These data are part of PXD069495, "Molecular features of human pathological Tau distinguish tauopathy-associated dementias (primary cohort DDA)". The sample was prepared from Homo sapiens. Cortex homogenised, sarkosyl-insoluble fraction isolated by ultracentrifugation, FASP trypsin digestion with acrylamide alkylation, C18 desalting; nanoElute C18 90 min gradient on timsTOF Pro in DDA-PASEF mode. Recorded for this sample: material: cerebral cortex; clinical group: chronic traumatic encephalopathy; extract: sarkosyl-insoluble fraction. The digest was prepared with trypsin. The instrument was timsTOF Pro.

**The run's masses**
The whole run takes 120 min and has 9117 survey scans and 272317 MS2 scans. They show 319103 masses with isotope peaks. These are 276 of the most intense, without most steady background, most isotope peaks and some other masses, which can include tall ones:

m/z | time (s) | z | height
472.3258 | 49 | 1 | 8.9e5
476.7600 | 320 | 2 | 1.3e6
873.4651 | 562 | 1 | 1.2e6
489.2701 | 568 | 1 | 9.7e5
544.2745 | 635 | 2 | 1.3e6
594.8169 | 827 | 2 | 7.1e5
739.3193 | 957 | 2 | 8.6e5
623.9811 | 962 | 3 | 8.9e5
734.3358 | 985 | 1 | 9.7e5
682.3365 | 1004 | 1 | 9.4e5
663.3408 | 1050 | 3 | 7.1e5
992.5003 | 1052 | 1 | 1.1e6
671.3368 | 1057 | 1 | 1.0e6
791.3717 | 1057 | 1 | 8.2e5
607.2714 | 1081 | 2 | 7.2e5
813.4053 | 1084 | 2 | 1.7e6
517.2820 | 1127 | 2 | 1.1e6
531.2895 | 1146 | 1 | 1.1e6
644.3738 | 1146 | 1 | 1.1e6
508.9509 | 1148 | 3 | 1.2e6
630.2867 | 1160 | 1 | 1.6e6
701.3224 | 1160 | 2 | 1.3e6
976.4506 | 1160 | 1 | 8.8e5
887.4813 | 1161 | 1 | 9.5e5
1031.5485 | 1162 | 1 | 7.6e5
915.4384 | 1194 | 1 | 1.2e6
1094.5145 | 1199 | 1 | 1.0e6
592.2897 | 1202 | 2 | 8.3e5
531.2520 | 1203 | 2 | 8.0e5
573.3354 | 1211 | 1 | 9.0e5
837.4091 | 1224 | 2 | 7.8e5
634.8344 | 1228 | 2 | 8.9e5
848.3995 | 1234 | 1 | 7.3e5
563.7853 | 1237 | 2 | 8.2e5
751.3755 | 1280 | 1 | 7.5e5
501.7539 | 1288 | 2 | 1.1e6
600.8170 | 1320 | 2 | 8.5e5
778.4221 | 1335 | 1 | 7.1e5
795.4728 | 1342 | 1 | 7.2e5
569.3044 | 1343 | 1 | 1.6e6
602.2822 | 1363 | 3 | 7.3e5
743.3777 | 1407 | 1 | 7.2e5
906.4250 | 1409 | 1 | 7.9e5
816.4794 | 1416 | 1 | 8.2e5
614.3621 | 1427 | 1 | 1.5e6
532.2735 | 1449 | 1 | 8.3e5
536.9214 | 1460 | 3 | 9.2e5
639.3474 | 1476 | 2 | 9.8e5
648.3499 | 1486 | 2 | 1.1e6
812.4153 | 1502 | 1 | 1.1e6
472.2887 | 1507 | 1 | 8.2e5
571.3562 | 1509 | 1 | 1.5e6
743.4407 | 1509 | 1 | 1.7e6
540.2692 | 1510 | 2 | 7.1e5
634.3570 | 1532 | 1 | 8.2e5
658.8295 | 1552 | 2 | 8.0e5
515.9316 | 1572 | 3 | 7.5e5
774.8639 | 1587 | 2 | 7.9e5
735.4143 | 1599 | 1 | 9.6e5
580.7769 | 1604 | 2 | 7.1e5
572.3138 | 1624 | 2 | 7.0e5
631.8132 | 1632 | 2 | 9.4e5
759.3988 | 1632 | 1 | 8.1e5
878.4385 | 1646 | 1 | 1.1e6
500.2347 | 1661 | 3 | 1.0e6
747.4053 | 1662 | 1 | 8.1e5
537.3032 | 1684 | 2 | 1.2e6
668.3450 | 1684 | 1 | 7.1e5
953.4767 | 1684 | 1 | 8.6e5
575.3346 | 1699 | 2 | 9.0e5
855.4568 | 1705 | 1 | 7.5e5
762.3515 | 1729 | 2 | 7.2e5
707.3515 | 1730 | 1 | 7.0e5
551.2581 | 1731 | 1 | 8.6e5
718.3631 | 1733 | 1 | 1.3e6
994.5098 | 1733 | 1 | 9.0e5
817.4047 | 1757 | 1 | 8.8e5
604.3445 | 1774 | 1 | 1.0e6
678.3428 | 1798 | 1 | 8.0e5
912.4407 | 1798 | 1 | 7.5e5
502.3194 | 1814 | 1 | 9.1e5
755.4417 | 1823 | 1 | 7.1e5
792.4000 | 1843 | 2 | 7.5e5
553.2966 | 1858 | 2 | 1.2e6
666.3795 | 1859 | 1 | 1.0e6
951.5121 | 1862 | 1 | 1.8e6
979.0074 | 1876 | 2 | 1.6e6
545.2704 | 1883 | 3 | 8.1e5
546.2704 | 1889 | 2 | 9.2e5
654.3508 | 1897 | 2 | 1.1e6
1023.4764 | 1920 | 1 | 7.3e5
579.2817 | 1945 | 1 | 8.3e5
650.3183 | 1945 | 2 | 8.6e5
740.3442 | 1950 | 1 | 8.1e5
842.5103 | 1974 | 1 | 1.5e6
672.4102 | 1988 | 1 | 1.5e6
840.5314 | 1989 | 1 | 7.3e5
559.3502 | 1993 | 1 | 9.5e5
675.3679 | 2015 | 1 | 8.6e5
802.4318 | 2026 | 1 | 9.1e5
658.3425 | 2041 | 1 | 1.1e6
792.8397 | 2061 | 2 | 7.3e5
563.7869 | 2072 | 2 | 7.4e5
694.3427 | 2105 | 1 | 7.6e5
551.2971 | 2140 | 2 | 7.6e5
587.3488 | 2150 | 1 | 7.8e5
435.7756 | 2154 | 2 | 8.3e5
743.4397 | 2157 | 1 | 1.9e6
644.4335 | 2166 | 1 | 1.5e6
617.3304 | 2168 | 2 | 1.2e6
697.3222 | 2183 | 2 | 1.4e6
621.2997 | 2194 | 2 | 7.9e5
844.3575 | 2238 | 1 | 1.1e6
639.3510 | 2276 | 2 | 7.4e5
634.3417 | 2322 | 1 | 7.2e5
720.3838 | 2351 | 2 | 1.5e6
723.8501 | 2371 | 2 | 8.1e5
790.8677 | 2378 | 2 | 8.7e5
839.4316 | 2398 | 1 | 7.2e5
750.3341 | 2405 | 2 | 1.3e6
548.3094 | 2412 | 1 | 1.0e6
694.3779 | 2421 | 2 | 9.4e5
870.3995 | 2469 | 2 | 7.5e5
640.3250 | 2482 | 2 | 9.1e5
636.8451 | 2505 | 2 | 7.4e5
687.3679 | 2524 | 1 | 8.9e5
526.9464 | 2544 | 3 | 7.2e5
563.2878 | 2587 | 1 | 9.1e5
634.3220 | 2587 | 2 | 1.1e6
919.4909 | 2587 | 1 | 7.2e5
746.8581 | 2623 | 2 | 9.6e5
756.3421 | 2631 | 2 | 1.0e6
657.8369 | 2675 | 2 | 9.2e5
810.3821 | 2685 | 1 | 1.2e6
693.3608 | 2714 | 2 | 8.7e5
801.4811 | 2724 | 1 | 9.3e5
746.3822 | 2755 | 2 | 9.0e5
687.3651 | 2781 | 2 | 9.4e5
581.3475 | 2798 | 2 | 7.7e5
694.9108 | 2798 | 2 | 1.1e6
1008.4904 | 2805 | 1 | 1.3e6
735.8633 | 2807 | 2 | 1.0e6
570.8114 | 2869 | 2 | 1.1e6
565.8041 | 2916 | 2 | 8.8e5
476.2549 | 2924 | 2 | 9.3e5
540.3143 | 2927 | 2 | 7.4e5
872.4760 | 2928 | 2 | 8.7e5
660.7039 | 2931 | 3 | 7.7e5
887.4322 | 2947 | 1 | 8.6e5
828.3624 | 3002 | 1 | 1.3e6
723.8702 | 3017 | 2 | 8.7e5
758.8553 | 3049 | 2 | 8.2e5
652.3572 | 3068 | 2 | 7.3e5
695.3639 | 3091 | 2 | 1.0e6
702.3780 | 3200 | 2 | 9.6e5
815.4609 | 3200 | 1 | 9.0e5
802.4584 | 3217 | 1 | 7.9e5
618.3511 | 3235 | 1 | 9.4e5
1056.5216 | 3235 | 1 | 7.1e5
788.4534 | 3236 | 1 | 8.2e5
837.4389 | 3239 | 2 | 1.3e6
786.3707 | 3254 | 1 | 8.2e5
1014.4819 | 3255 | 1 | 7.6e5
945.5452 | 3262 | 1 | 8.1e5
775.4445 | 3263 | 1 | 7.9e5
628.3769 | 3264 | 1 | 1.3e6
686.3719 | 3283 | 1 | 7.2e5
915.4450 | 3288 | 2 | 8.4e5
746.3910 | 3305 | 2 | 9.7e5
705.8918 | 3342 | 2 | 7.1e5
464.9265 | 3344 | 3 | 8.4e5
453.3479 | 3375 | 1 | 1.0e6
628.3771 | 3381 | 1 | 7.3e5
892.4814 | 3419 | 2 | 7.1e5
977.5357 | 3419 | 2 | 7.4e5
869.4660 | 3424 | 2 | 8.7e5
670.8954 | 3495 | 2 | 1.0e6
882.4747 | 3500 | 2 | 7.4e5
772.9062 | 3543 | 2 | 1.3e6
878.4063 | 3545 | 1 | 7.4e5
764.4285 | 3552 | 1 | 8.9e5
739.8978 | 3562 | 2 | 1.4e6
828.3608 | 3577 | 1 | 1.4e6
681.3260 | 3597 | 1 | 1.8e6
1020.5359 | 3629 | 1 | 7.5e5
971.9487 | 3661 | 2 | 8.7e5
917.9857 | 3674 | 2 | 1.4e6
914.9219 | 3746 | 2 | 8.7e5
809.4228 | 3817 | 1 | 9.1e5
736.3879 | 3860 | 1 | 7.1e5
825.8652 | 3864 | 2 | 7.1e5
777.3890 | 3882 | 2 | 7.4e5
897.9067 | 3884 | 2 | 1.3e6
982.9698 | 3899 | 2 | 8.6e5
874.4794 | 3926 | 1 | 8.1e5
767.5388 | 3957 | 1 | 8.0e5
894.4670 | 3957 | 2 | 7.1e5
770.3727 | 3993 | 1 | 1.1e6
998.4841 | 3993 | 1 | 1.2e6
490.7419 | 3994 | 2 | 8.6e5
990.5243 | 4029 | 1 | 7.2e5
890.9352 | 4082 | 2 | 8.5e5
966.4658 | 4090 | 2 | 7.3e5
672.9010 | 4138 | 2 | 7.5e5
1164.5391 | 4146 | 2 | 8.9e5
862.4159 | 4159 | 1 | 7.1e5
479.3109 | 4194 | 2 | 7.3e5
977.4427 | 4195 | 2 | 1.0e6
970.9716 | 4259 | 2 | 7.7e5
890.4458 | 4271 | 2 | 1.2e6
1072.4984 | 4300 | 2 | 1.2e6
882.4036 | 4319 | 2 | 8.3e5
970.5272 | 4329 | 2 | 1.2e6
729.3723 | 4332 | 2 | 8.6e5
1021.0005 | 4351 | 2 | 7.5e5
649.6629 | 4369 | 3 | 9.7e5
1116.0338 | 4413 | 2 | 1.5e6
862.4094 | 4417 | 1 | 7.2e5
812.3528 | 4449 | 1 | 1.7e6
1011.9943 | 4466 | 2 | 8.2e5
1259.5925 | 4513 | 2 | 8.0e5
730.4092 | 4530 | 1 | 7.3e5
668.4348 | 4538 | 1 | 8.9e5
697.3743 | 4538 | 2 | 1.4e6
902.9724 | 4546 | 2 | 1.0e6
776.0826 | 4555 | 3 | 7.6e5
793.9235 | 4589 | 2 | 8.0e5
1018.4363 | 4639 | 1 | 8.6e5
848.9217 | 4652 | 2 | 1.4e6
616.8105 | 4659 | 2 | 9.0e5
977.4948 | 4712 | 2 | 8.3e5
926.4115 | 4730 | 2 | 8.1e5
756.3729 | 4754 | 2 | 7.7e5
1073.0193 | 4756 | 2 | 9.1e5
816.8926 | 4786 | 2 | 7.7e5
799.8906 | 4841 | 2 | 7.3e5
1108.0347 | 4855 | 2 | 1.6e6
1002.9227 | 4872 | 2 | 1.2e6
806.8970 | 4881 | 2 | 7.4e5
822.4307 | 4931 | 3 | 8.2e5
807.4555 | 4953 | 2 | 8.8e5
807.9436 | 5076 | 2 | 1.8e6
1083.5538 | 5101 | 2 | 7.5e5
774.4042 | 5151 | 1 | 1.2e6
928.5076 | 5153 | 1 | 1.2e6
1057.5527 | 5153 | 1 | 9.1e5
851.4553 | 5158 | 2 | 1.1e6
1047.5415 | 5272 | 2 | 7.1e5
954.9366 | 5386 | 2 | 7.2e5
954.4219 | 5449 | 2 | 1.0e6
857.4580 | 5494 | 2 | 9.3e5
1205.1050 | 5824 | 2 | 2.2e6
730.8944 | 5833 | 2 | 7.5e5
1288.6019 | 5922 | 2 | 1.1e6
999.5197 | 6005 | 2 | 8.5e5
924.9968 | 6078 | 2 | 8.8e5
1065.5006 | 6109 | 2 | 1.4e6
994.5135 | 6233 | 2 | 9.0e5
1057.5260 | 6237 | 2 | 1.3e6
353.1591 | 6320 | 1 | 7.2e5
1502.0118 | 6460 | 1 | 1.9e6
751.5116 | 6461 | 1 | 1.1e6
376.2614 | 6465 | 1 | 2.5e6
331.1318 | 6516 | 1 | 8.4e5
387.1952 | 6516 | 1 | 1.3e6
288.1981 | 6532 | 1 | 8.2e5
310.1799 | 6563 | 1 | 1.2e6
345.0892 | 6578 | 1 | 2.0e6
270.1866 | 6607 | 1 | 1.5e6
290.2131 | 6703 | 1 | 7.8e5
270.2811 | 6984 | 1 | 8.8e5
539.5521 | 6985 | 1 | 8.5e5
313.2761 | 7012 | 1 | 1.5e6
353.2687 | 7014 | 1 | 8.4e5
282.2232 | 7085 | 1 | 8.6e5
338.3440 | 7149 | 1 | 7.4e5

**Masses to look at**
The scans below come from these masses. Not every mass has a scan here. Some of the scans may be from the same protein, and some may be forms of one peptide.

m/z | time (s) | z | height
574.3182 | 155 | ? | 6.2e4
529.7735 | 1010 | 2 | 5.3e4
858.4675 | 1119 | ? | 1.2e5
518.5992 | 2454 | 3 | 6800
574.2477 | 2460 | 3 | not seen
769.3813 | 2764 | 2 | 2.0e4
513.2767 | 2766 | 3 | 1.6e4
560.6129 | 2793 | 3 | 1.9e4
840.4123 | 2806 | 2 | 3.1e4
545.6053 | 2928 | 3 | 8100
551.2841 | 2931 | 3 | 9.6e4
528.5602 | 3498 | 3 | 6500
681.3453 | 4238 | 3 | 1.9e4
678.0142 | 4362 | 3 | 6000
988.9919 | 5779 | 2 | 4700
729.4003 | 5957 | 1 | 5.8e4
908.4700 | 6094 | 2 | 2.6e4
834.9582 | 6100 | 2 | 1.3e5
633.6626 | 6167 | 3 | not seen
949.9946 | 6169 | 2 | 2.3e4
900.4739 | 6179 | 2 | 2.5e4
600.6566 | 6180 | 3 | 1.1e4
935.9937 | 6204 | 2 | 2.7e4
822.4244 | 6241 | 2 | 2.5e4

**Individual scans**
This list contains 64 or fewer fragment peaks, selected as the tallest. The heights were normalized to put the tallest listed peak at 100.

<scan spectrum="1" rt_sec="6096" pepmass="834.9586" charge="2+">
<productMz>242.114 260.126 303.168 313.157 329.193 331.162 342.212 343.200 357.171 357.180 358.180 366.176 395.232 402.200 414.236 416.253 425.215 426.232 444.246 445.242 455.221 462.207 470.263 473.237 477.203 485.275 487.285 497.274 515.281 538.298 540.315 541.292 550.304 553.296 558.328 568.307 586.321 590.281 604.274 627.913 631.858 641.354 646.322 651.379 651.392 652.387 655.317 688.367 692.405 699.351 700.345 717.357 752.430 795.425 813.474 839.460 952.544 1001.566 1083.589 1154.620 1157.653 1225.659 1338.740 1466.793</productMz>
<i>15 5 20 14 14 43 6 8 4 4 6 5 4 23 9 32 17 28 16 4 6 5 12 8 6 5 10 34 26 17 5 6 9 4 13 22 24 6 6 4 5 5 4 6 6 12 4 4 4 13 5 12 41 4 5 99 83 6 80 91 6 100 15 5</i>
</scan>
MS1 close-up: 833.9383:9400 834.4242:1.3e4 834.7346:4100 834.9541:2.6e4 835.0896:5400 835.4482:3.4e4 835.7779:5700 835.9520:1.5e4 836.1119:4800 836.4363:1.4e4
Peaks accounted for: y3 425.215 | y4 538.298 | y5 651.379 | y6 752.430 | y7 839.460 | y8 952.544 | y9 1083.589 | y10 1154.620 | y11 1225.659 | y12 1338.740 | y14 1466.793 | b3 260.126 | b4 331.162 | b5 444.246 | b6 515.281 | b7 586.321 | b8 717.357 | b3-H2O 242.114 | b5-H2O 426.232 | b6-H2O 497.274 | b7-H2O 568.307 | b8-H2O 699.351 | a4 303.168 | a5 416.253 | a6 487.285 | a7 558.328 | int TGAI 343.200
Putative peptide: TTGAIAAMLSTILYSR 99%
From: Proteasome subunit beta type-1 (PSMB1, P20618)

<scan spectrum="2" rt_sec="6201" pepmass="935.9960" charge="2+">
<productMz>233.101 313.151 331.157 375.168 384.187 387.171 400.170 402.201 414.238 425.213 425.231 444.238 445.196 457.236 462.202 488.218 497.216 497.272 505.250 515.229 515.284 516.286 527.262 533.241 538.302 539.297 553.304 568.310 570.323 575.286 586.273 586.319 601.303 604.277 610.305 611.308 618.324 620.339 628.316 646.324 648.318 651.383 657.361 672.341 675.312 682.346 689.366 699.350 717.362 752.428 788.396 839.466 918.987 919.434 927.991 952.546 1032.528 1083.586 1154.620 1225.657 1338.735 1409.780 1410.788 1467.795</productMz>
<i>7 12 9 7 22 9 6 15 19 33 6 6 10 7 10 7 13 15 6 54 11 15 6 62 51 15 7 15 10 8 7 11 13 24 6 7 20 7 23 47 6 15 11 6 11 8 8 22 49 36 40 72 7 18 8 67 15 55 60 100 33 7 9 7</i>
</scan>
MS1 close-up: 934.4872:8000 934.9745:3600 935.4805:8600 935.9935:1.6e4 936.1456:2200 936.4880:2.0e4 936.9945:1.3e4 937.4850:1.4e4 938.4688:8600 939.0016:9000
Against scan 1, the neutral mass is about 202.07 Da heavier. The peaks in common include scan 1's y5, y6, y7, y8, y9, y10, y11 and y12. Shifted by that mass: that scan's b3 to 462.202 (b5 here), b4 to 533.241 (b6 here), b5 to 646.324 (b7 here), b6 to 717.362 (b8 here), b7 to 788.396 (b9 here).
Peaks accounted for: y3 425.213 | y4 538.302 | y5 651.383 | y6 752.428 | y7 839.466 | y8 952.546 | y9 1083.586 | y10 1154.620 | y11 1225.657 | y12 1338.735 | y13 1409.780 | b5 462.202 | b6 533.241 | b7 646.324 | b8 717.362 | b9 788.396 | b10 919.434 | b11 1032.528 | b4-H2O 387.171 | b6-H2O 515.229 | b7-H2O 628.316 | b8-H2O 699.350 | a7 618.324 | a8 689.366 | y13 iso1 1410.788
Putative peptide: AMTTGAIAAMLSTILYSR 99%
From: Proteasome subunit beta type-1 (PSMB1, P20618)

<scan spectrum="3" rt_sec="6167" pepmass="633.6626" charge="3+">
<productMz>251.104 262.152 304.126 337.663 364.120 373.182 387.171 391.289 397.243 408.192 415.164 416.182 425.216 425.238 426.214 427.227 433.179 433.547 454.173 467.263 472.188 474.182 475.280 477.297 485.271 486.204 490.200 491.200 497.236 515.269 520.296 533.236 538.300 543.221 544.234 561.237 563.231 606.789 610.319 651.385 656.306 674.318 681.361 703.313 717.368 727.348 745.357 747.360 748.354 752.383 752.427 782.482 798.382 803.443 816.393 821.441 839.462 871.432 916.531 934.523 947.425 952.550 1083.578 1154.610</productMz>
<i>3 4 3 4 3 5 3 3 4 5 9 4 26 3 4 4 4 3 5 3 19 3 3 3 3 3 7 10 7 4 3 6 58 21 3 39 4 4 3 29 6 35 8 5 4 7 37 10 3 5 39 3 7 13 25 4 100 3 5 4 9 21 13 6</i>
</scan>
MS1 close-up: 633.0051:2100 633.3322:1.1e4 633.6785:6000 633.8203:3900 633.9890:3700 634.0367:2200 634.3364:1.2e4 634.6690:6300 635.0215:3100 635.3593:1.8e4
Relative to scan 2, this peptide measures about 27.99 Da heavier. The peaks in common include that scan's y3, y4, y5, y6, y7, y8, y9 and y10. Shifted by that mass: scan 2's b5 to 490.200, b6 to 561.237, b7 to 674.318, b8 to 745.357, b9 to 816.393.
Peaks accounted for: y2 262.152 | y3 425.216 | y4 538.300 | y5 651.385 | y6 752.427 | y7 839.462 | y8 952.550 | y9 1083.578 | y10 1154.610 | b4 433.179 | b5 490.200 | b6 561.237 | b7 674.318 | b8 745.357 | b9 816.393 | b10 947.425 | y3-NH3 408.192 | y4-H2O 520.296 | y7-H2O 821.441 | y8-H2O 934.523 | b4-H2O 415.164 | b5-H2O 472.188 | b6-H2O 543.221 | b7-H2O 656.306 | b8-H2O 727.348 | b9-H2O 798.382 | a6 533.236 | int YS 251.104
Putative peptide: (+27.99)-AMTTGAIAAMLSTILYSR 70%; alternatively AMTT(+27.99)GAIAAMLSTILYSR 10%; alternatively AMT(+27.99)TGAIAAMLSTILYSR 5%; alternatively none of these 15%
The doubt is over which residue is modified.
From: Proteasome subunit beta type-1 (PSMB1, P20618)

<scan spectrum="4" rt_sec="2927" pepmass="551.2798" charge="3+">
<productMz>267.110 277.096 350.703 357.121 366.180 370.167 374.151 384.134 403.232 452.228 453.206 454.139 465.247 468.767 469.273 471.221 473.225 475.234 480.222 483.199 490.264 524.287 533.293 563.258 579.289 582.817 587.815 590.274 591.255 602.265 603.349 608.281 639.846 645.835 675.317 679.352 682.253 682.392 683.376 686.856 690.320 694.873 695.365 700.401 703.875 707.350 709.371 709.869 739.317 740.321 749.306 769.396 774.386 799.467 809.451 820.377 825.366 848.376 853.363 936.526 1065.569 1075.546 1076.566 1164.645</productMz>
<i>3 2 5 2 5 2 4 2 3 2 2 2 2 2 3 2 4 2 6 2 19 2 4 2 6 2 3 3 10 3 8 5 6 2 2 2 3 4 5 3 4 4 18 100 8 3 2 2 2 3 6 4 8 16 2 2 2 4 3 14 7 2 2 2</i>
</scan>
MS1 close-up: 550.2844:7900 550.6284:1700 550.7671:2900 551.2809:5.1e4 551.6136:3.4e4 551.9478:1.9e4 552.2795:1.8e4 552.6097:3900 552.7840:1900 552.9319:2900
Peaks accounted for: y3 403.232 | y4 490.264 | y5 603.349 | y6 700.401 | y6²⁺ 350.703 | y7 799.467 | y8 936.526 | y8²⁺ 468.767 | y9 1065.569 | y9²⁺ 533.293 | y10 1164.645 | y10²⁺ 582.817 | y11²⁺ 639.846 | y12²⁺ 703.875 | y13²⁺ 769.396 | b3 374.151 | b7 853.363 | y6-H2O 682.392 | y6-NH3 683.376 | y9-H2O²⁺ 524.287 | y12-H2O²⁺ 694.873 | y12-NH3²⁺ 695.365 | b3-NH3 357.121 | a7 825.366 | int EH 267.110 | int VEH 366.180 | int VEHV 465.247 | int QNVE 471.221 | int NVEH 480.222
Putative peptide: NMQNVEHVPLSLDR 99%
From: Proteasome subunit beta type-1 (PSMB1, P20618)

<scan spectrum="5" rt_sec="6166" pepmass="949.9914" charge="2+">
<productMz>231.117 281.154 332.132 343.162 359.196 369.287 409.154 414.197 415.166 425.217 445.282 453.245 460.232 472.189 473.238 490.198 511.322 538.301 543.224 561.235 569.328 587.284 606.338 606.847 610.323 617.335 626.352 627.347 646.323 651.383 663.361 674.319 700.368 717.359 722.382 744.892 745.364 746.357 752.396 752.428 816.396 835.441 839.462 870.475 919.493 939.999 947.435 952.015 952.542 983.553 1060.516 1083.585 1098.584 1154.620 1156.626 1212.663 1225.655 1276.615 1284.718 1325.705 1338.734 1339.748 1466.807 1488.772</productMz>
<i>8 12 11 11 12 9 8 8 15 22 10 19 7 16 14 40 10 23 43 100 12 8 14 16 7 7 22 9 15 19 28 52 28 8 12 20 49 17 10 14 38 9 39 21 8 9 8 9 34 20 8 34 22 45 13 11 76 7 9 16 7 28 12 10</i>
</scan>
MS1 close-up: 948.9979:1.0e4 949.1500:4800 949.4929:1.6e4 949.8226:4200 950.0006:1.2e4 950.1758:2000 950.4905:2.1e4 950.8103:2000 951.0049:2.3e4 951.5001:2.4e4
Relative to scan 2, the neutral mass is about 27.99 Da heavier. Recurring here: scan 2's y5, y6, y7, y8, y9, y10, y11 and y12. Moved by the same mass: scan 2's b5 to 490.198, b6 to 561.235, b7 to 674.319, b8 to 745.364, b9 to 816.396.
Peaks accounted for: y3 425.217 | y4 538.301 | y5 651.383 | y6 752.428 | y7 839.462 | y8 952.542 | y9 1083.585 | y10 1154.620 | y11 1225.655 | y12 1338.734 | y14 1466.807 | b3 332.132 | b5 490.198 | b6 561.235 | b7 674.319 | b8 745.364 | b9 816.396 | b10 947.435 | b11 1060.516 | b4-H2O 415.166 | b5-H2O 472.189 | b6-H2O 543.224 | a7 646.323 | a8 717.359
Putative peptide: (+27.99)-AMTTGAIAAMLSTILYSR 90%
From: Proteasome subunit beta type-1 (PSMB1, P20618)

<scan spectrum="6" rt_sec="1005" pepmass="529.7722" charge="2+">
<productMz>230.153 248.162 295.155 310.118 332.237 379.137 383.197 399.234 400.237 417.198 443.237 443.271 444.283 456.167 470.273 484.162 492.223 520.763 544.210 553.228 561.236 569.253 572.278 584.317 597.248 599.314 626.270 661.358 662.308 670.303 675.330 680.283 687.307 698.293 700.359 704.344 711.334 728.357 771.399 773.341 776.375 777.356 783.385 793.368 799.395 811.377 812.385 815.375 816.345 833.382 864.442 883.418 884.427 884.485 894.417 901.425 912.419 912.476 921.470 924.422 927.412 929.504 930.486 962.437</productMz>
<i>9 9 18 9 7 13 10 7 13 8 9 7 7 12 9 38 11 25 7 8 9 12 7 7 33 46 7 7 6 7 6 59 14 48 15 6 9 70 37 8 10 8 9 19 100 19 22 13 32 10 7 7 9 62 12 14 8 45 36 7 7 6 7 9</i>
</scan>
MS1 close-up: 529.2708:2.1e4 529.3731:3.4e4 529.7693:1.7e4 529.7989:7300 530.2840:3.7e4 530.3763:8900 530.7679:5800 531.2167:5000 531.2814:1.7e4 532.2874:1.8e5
Peaks accounted for: y2 248.162 | y7 864.442 | y8 921.470 | b3 310.118 | b4 484.162 | b5 597.248 | b6 698.293 | b7 811.377 | b8 912.419 | y2-H2O 230.153 | y4-H2O 444.283 | b6-H2O 680.283 | b7-H2O 793.368 | b8-H2O 894.417 | a4 456.167 | a5 569.253 | a6 670.303 | a7 783.385 | a8 884.427 | p-H2O²⁺ 520.763
Putative peptide: HGDC(+71.04)LTLTK 99%
From: Proteasome subunit beta type-1 (PSMB1, P20618)

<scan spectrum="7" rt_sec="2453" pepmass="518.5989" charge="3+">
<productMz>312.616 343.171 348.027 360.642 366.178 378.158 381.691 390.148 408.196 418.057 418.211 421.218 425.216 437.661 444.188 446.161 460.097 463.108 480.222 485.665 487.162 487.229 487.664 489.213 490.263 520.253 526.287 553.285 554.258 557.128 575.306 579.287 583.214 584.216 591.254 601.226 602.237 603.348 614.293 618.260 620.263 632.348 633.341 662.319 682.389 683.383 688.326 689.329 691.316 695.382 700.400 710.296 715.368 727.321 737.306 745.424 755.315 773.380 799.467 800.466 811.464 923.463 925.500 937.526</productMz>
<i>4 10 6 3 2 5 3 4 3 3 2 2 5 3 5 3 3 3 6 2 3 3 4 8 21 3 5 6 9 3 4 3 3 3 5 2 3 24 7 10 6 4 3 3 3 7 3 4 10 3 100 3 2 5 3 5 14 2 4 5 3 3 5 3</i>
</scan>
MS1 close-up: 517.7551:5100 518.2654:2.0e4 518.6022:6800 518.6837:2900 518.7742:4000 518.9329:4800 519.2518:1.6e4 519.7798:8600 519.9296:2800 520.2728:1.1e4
Relative to scan 4, this peptide measures about 98.04 Da lighter. Recurring here: that scan's y4, y5, y6 and y7. Moved by the same mass: that scan's b7 to 755.315 (b6 here).
Peaks accounted for: y4 490.263 | y5 603.348 | y6 700.400 | y7 799.467 | b3 390.148 | b4 489.213 | b5 618.260 | b6 755.315 | b6²⁺ 378.158 | y6-H2O 682.389 | b4-CH4SO 425.216 | b5-CH4SO 554.258 | b5-NH3 601.226 | b6-CH4SO 691.316 | b6-H2O 737.306 | a6 727.321 | int VEH 366.178 | int NVEH 480.222 | int PLSLD 526.287
Putative peptide: M(+15.99)QNVEHVPLSLDR 99%
From: Proteasome subunit beta type-1 (PSMB1, P20618)

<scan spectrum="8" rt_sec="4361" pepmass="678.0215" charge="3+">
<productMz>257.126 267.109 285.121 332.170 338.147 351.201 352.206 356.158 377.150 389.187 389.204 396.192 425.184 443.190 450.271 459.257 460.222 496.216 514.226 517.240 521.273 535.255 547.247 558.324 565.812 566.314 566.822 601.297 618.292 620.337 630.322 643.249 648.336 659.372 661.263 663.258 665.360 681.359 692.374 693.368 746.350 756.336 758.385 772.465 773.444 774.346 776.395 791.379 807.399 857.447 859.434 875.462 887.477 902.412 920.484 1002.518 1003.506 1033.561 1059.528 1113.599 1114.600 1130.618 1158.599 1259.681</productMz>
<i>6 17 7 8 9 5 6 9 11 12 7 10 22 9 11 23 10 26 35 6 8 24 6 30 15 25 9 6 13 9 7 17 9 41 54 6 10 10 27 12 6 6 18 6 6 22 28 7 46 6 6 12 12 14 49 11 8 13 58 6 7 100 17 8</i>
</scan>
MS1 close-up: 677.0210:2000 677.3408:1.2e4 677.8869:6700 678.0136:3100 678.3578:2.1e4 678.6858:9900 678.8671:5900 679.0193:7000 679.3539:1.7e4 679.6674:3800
Peaks accounted for: y3 351.201 | y4 450.271 | y6 692.374 | y7 807.399 | y8 920.484 | y9 1033.561 | y10 1130.618 | y10²⁺ 565.812 | b8 661.263 | b9 774.346 | b10 902.412 | y10-NH3 1113.599 | y16-H2O²⁺ 857.447 | b8-H2O 643.249 | b9-H2O 756.336 | a9 746.350 | int PLLDNQ 681.359 | y10-NH3 iso1 1114.600
Putative peptide: (+27.99)-AGGSASAMLQPLLDNQVGFK 20%; alternatively AGGSAS(+27.99)AMLQPLLDNQVGFK 10%; alternatively AGGS(+27.99)ASAMLQPLLDNQVGFK 5%; alternatively none of these 65%
The doubt is over which residue is modified.
From: Proteasome subunit beta type-1 (PSMB1, P20618), if the peptide is right

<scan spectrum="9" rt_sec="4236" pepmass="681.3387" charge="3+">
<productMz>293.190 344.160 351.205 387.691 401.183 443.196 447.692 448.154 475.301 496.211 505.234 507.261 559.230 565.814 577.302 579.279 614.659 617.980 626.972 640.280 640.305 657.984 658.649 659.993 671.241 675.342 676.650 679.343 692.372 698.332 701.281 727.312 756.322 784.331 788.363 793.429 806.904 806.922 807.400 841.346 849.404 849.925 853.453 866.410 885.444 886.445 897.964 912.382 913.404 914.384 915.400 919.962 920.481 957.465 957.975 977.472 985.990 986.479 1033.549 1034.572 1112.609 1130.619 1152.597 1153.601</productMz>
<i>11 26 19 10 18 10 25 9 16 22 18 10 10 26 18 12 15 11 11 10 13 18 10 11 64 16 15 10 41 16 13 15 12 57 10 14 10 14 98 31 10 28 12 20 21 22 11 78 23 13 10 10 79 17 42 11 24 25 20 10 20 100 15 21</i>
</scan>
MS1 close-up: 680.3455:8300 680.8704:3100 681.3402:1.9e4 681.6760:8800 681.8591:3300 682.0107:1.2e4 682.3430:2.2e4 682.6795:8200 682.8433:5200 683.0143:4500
Peaks accounted for: -
Putative peptide: no peptide assigned

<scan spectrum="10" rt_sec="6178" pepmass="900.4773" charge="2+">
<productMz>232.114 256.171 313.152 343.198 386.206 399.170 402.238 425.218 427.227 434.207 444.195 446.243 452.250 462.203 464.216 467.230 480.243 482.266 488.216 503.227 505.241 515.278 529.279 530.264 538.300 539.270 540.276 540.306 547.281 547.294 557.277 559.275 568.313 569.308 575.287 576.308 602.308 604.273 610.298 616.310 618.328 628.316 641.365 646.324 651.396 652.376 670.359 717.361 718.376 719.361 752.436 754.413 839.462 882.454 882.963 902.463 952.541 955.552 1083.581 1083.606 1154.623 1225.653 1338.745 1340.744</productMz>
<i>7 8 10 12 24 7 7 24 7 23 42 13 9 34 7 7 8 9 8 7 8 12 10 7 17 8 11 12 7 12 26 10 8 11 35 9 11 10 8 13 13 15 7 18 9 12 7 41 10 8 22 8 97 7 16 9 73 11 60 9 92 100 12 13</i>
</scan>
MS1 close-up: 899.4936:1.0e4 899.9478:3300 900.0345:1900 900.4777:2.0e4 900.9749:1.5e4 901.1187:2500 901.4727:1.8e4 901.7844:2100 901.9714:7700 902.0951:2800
Against scan 2, this peptide measures about 71.04 Da lighter. The peaks in common include that scan's y4, y6, y7, y8, y9, y10, y11 and y12. Moved by the same mass: that scan's b6 to 462.203 (b5 here), b7 to 575.287 (b6 here), b8 to 646.324 (b7 here), b9 to 717.361 (b8 here).
Peaks accounted for: y3 425.218 | y4 538.300 | y6 752.436 | y7 839.462 | y8 952.541 | y9 1083.581 | y10 1154.623 | y11 1225.653 | y12 1338.745 | b5 462.203 | b6 575.287 | b7 646.324 | b8 717.361 | y10-NH3²⁺ 569.308 | b5-H2O 444.195 | b6-H2O 557.277 | b7-H2O 628.316 | a5 434.207 | a6 547.294 | a7 618.328 | int TGAI 343.198
Putative peptide: MTTGAIAAMLSTILYSR 99%
From: Proteasome subunit beta type-1 (PSMB1, P20618)

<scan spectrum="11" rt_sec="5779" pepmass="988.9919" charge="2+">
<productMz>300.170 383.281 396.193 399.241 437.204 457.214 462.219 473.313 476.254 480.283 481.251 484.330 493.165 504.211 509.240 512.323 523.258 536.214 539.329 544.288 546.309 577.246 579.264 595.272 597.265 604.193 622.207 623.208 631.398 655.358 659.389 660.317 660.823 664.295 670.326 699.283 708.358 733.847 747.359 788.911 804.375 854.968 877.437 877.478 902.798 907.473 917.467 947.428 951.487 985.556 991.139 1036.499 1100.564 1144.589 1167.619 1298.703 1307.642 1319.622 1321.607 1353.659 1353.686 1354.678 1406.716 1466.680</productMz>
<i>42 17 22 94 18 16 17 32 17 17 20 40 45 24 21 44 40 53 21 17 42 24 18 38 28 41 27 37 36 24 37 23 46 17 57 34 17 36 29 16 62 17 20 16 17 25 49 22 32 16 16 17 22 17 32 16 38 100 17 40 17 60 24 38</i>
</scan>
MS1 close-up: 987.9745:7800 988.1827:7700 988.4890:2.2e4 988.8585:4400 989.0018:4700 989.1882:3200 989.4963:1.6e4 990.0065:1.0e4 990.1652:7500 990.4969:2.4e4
Peaks accounted for: y4 462.219 | y5 577.246 | y7 747.359 | y8 804.375 | y9 917.467 | y11 1144.589 | y12 1307.642 | y13 1406.716 | b5 670.326 | b7 947.428
Putative peptide: FPYYVYNIIGGLDEEGK 99%
From: Proteasome subunit beta type-1 (PSMB1, P20618)

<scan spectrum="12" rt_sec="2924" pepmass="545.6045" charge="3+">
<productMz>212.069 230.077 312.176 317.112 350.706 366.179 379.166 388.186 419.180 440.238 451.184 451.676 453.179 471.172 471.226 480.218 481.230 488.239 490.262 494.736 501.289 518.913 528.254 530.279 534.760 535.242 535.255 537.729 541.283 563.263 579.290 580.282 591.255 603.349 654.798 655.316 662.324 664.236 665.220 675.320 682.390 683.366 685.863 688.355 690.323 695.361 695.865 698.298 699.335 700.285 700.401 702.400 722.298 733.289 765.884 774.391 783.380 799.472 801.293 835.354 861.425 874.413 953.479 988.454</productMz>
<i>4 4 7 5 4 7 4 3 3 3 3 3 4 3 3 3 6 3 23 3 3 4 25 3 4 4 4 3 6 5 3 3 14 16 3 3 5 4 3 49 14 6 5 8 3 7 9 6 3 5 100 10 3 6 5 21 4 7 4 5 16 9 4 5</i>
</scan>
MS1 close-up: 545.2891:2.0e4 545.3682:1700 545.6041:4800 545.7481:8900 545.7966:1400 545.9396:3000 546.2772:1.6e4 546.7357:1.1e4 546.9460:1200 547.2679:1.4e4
Peaks accounted for: y4 490.262 | y5 603.349 | y6 700.401 | y6²⁺ 350.706 | y7 799.472 | y12²⁺ 695.361 | b4 471.172 | y6-H2O 682.390 | int VEH 366.179 | y12²⁺ iso1 695.865
Putative peptide: NMQN(-17.03)VEHVPLSLDR 20%; alternatively NMQ(-17.03)NVEHVPLSLDR 15%; alternatively none of these 65%
The doubt is over which residue is modified.
From: Proteasome subunit beta type-1 (PSMB1, P20618), if the peptide is right

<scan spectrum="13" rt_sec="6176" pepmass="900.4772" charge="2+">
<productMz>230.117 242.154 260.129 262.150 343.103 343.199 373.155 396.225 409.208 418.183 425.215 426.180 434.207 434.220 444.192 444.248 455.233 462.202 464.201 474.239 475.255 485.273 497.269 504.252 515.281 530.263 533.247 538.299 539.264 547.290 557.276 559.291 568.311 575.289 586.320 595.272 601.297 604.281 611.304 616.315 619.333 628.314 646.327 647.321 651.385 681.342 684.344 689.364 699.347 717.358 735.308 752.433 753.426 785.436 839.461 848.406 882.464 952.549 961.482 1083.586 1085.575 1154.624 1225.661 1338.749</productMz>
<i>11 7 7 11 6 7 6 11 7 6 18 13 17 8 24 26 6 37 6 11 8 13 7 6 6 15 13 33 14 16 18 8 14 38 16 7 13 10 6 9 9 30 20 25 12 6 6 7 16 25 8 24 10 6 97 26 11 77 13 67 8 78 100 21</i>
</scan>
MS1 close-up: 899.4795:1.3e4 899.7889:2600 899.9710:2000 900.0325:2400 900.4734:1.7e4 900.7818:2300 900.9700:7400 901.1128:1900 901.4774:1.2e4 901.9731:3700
Same precursor as scan 10 and at about the same time. Shared peaks include scan 10's y4, y6, y7, y8, y9, y10, y11 and y12.
Peaks accounted for: y2 262.150 | y3 425.215 | y4 538.299 | y5 651.385 | y6 752.433 | y7 839.461 | y8 952.549 | y9 1083.586 | y10 1154.624 | y11 1225.661 | y12 1338.749 | b5 462.202 | b6 575.289 | b7 646.327 | b8 717.358 | b9 848.406 | b10 961.482 | b4-H2O 373.155 | b5-H2O 444.192 | b6-H2O 557.276 | b7-H2O 628.314 | b8-H2O 699.347 | a5 434.207 | a6 547.290 | a8 689.364 | int TGAI 343.199
Putative peptide: MTTGAIAAMLSTILYSR 99%
From: Proteasome subunit beta type-1 (PSMB1, P20618)

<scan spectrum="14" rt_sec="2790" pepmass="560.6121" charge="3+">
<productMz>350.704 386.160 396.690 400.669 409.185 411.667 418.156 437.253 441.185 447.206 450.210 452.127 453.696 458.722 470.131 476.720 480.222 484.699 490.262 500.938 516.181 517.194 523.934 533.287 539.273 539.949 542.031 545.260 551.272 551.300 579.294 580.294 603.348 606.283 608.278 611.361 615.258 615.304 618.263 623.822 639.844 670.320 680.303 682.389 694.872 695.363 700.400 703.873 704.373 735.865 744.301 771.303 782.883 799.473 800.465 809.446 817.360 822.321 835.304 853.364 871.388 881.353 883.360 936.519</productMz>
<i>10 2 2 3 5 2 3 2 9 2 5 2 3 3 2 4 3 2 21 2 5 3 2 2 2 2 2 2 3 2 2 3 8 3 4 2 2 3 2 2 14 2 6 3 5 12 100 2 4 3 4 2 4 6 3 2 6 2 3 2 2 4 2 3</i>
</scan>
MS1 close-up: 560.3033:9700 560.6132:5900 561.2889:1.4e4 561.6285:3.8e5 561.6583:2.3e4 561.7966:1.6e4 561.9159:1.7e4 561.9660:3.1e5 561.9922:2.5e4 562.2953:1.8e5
Relative to scan 4, this peptide measures about 28.00 Da heavier. Shared peaks include scan 4's y5, y6, y6²⁺, y7, y8, y9²⁺, y11²⁺ and y12²⁺. Moved by the same mass: that scan's b7 to 881.353.
Peaks accounted for: y4 490.262 | y5 603.348 | y6 700.400 | y6²⁺ 350.704 | y7 799.473 | y8 936.519 | y9²⁺ 533.287 | y11²⁺ 639.844 | y12²⁺ 703.873 | b4 516.181 | b5 615.258 | b6 744.301 | b7 881.353 | b7²⁺ 441.185 | y6-H2O 682.389 | y12-H2O²⁺ 694.872 | y12-NH3²⁺ 695.363 | a7 853.364 | int NVEH 480.222 | y12²⁺ iso1 704.373
Putative peptide: (+27.99)-NMQNVEHVPLSLDR 90%
From: Proteasome subunit beta type-1 (PSMB1, P20618)

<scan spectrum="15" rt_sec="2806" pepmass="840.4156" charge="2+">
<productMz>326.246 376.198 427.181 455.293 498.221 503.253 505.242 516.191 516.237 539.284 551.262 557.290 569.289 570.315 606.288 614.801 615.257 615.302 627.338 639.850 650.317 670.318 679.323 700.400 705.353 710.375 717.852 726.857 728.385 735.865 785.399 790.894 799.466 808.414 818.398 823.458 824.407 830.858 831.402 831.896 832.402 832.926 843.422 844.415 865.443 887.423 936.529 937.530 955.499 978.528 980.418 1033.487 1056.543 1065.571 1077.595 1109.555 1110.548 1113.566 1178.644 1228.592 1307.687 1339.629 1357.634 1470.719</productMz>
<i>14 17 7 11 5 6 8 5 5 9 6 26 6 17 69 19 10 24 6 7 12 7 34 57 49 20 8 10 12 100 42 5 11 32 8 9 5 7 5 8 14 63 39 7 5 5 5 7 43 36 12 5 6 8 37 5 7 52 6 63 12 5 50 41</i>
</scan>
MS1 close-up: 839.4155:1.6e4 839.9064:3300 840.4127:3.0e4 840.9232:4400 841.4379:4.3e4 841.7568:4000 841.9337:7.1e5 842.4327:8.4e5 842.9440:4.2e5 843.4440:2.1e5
The same neutral mass and time as scan 14, whose b4, b5, y6, y7, y8 and y11²⁺ recur. So this is probably the same peptide, though this scan can't settle it alone.
Peaks accounted for: -
Putative peptide: unidentified

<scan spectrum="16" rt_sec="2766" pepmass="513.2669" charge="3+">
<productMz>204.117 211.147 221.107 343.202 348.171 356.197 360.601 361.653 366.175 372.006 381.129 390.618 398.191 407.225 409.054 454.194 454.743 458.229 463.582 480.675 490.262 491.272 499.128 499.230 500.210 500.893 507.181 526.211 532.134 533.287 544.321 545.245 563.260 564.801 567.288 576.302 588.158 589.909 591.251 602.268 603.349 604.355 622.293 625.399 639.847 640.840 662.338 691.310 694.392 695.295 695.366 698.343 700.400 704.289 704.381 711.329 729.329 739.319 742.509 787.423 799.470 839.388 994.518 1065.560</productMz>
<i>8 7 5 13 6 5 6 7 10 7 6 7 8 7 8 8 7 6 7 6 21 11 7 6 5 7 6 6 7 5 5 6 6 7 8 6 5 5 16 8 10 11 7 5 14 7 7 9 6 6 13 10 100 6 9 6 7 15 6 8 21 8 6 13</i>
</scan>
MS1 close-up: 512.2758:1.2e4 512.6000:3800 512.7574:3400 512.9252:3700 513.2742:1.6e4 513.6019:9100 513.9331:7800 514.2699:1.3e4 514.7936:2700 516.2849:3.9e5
Relative to scan 7, the neutral mass is about 16.00 Da lighter. Recurring here: scan 7's y4, y5, y6 and y7. Shifted by that mass: that scan's b5 to 602.268, b6 to 739.319.
Peaks accounted for: y4 490.262 | y5 603.349 | y6 700.400 | y7 799.470 | y9 1065.560 | y9²⁺ 533.287 | y11²⁺ 639.847 | b5 602.268 | b6 739.319 | y12-NH3²⁺ 695.366 | b6-NH3²⁺ 361.653 | a6 711.329 | int VEH 366.175
Putative peptide: MQNVEHVPLSLDR 99%
From: Proteasome subunit beta type-1 (PSMB1, P20618)

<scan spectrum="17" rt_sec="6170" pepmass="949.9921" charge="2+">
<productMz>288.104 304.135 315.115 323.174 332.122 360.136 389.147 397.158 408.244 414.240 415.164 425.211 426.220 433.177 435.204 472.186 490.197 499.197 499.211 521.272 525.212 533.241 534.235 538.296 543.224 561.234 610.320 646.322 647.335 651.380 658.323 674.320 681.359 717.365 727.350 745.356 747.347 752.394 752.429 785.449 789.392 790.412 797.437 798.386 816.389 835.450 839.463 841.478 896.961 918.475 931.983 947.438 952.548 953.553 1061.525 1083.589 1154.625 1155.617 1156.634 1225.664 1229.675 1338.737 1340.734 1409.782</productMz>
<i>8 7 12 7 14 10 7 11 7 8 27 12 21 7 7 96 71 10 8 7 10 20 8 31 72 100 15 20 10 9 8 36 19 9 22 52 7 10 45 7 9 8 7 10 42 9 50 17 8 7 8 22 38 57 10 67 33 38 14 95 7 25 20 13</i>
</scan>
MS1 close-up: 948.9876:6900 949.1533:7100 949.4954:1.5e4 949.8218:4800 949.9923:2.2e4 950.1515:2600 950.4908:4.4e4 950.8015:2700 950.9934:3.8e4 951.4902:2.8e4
The same precursor as scan 5 and at about the same time. Recurring here: scan 5's y5, y6, y7, y8, y9, y10, y11 and y12.
Peaks accounted for: y3 425.211 | y4 538.296 | y5 651.380 | y6 752.429 | y7 839.463 | y8 952.548 | y9 1083.589 | y10 1154.625 | y11 1225.664 | y12 1338.737 | y13 1409.782 | b3 332.122 | b4 433.177 | b5 490.197 | b6 561.234 | b7 674.320 | b8 745.356 | b9 816.389 | b10 947.438 | y4-NH3 521.272 | b4-H2O 415.164 | b5-H2O 472.186 | b6-H2O 543.224 | b8-H2O 727.350 | b9-H2O 798.386 | a3 304.135 | a6 533.241 | a7 646.322 | a8 717.365
Putative peptide: (+27.99)-AMTTGAIAAMLSTILYSR 85%; alternatively none of these 15%
From: Proteasome subunit beta type-1 (PSMB1, P20618)

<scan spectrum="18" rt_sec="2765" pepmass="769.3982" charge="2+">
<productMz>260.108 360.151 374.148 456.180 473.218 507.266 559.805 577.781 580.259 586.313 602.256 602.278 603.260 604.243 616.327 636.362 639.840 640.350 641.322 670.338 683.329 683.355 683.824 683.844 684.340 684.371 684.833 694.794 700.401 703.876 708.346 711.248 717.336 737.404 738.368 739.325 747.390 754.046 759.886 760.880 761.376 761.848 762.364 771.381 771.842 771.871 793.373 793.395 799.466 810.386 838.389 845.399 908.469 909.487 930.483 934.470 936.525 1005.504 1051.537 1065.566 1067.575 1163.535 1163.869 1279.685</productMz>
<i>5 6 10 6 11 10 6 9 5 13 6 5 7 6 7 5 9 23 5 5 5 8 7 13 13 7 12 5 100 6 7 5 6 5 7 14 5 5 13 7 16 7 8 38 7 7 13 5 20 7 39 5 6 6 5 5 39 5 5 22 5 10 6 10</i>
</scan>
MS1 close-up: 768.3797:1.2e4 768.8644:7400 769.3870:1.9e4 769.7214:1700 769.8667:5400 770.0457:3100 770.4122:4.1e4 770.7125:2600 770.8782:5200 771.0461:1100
Same neutral mass as scan 16, at another charge and at about the same time. Recurring here: scan 16's b5, b6, y6, y7, y9 and y11²⁺.
Peaks accounted for: y6 700.401 | y7 799.466 | y8 936.525 | y9 1065.566 | y11²⁺ 639.840 | y12²⁺ 703.876 | b2 260.108 | b3 374.148 | b4 473.218 | b5 602.256 | b6 739.325 | b7 838.389 | y5-NH3 586.313 | p-NH3²⁺ 760.880
Putative peptide: MQNVEHVPLSLDR 99%
From: Proteasome subunit beta type-1 (PSMB1, P20618)

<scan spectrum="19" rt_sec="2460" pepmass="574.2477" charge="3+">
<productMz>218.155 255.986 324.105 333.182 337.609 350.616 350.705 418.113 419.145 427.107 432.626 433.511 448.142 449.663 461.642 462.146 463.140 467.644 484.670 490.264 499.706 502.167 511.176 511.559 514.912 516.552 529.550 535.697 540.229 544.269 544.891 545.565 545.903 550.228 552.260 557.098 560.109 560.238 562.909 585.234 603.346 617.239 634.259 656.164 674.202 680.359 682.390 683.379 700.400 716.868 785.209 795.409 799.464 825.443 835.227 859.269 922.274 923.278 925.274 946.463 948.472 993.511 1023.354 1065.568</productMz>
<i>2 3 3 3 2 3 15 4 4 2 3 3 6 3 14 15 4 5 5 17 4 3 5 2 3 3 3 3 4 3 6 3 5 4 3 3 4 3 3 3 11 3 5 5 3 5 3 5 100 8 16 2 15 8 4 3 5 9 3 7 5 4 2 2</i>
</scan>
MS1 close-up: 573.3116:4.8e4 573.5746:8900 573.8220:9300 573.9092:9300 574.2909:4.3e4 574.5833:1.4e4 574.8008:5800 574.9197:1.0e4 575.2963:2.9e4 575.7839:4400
Peaks accounted for: -
Putative peptide: unassigned

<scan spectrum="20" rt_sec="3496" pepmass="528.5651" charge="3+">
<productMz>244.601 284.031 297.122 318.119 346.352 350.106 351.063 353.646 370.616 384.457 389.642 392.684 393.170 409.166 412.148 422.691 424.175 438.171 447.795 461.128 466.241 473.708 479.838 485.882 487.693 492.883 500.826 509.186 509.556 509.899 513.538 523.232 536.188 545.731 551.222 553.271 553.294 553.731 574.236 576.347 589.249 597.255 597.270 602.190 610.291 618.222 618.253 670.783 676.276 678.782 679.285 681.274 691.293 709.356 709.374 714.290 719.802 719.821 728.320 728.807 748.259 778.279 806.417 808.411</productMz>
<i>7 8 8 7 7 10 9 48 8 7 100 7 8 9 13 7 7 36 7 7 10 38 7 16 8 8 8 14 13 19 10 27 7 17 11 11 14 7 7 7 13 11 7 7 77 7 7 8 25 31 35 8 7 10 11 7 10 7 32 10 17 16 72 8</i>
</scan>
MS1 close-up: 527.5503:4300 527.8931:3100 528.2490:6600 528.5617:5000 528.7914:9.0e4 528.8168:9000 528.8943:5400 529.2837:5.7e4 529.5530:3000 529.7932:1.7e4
Peaks accounted for: y3 466.241 | y4 553.271 | y5 610.291 | y6 709.356 | y7 806.417 | y9²⁺ 553.731 | y10²⁺ 597.255 | y11²⁺ 678.782 | y12²⁺ 728.320 | y12³⁺ 485.882 | y13³⁺ 509.556 | b7 778.279 | y12-NH3²⁺ 719.802 | y11²⁺ iso1 679.285
Putative peptide: GAVYSFDPVGSYQR and a calcium ion in place of two protons (+37.947 Da), position not fixed by the fragments 90%
From: Proteasome subunit beta type-1 (PSMB1, P20618)

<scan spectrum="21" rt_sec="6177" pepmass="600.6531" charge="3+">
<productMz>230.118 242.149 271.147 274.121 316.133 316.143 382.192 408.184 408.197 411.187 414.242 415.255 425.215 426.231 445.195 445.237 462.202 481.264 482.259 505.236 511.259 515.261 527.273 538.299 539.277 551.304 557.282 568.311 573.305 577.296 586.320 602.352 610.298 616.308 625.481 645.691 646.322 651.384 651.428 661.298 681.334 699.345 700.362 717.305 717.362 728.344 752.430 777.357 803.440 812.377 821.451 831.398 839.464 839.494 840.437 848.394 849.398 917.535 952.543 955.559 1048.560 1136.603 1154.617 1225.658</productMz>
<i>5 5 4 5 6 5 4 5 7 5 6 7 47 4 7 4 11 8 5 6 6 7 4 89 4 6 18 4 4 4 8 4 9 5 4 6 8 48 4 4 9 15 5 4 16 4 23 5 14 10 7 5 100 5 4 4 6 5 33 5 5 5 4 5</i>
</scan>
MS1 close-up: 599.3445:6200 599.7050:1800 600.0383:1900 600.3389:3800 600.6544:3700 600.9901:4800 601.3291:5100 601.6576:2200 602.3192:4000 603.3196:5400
Same neutral mass as scan 13, at another charge and at about the same time. Shared peaks include scan 13's y3, y4, y5, y6, y7, y8, y10 and y11.
Peaks accounted for: y3 425.215 | y4 538.299 | y5 651.384 | y6 752.430 | y7 839.464 | y8 952.543 | y10 1154.617 | y11 1225.658 | b5 462.202 | b7 646.322 | b8 717.362 | b9 848.394 | y3-NH3 408.184 | y7-H2O 821.451 | y10-H2O 1136.603 | b3-H2O 316.133 | b6-H2O 557.282 | b8-H2O 699.345 | int GAI 242.149 | int AAM 274.121 | int LSTI 415.255
Putative peptide: MTTGAIAAMLSTILYSR 99%
From: Proteasome subunit beta type-1 (PSMB1, P20618)

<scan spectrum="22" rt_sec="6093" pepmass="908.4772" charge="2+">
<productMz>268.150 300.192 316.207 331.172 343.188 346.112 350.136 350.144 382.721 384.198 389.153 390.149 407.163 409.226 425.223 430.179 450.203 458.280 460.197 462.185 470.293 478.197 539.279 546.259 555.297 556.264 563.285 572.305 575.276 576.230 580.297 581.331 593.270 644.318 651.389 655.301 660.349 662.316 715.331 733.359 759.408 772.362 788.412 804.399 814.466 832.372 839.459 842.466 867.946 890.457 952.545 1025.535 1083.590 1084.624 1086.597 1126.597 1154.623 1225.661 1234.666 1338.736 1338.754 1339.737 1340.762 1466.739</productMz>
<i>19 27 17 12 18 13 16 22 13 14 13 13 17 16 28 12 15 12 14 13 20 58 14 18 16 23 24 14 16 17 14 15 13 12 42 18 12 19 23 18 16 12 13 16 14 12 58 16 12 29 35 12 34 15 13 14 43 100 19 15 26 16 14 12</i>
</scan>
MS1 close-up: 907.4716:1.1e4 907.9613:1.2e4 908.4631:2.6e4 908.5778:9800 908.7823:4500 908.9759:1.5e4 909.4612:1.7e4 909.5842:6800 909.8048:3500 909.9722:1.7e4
Compared with scan 10, this peptide measures about 16.00 Da heavier. The peaks in common include that scan's y3, y7, y8, y9, y10, y11 and y12. Moved by the same mass: scan 10's b5 to 478.197, b7 to 662.316, b8 to 733.359.
Peaks accounted for: y3 425.223 | y5 651.389 | y7 839.459 | y8 952.545 | y9 1083.590 | y10 1154.623 | y11 1225.661 | y12 1338.736 | b3 350.136 | b4 407.163 | b5 478.197 | b7 662.316 | b8 733.359 | b4-H2O 389.153 | b7-H2O 644.318 | b8-H2O 715.331 | a5 450.203 | y12 iso1 1339.737
Putative peptide: M(+15.99)TTGAIAAMLSTILYSR 99%
From: Proteasome subunit beta type-1 (PSMB1, P20618)

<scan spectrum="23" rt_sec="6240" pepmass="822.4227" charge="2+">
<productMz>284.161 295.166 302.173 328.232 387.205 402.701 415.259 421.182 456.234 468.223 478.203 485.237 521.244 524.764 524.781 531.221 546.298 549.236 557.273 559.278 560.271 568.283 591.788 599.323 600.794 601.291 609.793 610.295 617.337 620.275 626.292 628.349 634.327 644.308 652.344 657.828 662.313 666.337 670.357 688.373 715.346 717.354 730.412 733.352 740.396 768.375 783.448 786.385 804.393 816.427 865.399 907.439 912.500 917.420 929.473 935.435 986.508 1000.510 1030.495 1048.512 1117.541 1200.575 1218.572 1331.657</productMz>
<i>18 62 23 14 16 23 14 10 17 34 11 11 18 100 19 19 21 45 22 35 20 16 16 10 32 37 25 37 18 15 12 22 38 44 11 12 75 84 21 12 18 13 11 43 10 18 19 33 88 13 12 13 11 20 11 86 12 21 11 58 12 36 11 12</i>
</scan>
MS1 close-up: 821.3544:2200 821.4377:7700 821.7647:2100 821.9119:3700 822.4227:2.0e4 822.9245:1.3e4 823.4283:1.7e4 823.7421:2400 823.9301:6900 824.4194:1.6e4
Peaks accounted for: y2 295.166 | b4 421.182 | b5 478.203 | b6 549.236 | b7 662.313 | b8 733.352 | b9 804.393 | b10 935.435 | b11 1048.512 | b6-CH4SO 485.237 | b6-H2O 531.221 | b7-H2O 644.308 | b8-H2O 715.346 | b9-CH4SO 740.396 | b9-H2O 786.385 | b10-H2O 917.420 | b11-H2O 1030.495 | b12-H2O 1117.541 | b13-H2O 1218.572 | b14-H2O 1331.657 | a6 521.244 | a7 634.327 | a10 907.439 | int LST-H2O 284.161 | int LST 302.173 | int IAAM 387.205 | int LSTI 415.259
Putative peptide: AM(+15.99)TTGAIAAMLSTILY 99%
From: Proteasome subunit beta type-1 (PSMB1, P20618)

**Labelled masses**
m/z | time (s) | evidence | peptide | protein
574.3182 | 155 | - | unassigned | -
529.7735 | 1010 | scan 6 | HGDC(+71.04)LTLTK | PSMB1
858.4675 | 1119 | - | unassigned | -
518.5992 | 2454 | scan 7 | M(+15.99)QNVEHVPLSLDR | PSMB1
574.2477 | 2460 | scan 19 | unassigned | -
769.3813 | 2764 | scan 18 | MQNVEHVPLSLDR | PSMB1
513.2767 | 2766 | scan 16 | MQNVEHVPLSLDR | PSMB1
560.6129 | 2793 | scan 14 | (+27.99)-NMQNVEHVPLSLDR | PSMB1
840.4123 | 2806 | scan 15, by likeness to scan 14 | (+27.99)-NMQNVEHVPLSLDR | PSMB1
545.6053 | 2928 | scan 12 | NMQN(-17.03)VEHVPLSLDR (only a guess) | PSMB1, if the peptide is right
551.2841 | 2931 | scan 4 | NMQNVEHVPLSLDR | PSMB1
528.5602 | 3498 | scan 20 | GAVYSFDPVGSYQR plus a calcium ion in place of two protons (+37.947 Da), site not determined | PSMB1
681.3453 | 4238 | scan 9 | unassigned | -
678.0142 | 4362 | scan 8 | (+27.99)-AGGSASAMLQPLLDNQVGFK (only a guess) | PSMB1, if the peptide is right
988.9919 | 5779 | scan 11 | FPYYVYNIIGGLDEEGK | PSMB1
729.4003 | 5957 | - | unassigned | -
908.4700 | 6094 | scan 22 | M(+15.99)TTGAIAAMLSTILYSR | PSMB1
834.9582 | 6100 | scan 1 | TTGAIAAMLSTILYSR | PSMB1
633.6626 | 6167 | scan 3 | (+27.99)-AMTTGAIAAMLSTILYSR (site uncertain) | PSMB1
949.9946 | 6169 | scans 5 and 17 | (+27.99)-AMTTGAIAAMLSTILYSR | PSMB1
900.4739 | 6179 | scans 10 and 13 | MTTGAIAAMLSTILYSR | PSMB1
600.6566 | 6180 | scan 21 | MTTGAIAAMLSTILYSR | PSMB1
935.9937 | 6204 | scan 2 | AMTTGAIAAMLSTILYSR | PSMB1
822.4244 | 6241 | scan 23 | AM(+15.99)TTGAIAAMLSTILY | PSMB1

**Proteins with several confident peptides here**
- Scans 1, 2, 3, 4, 5, 6, 7, 10, 11, 13, 14, 16, 17, 18, 20, 21, 22 and 23: 9 peptides of Proteasome subunit beta type-1 (PSMB1, P20618). These scans cover residues 86-94, 110-127, 130-160 and 185-198 of its 241 residues. Scans 8 and 12 may belong here too.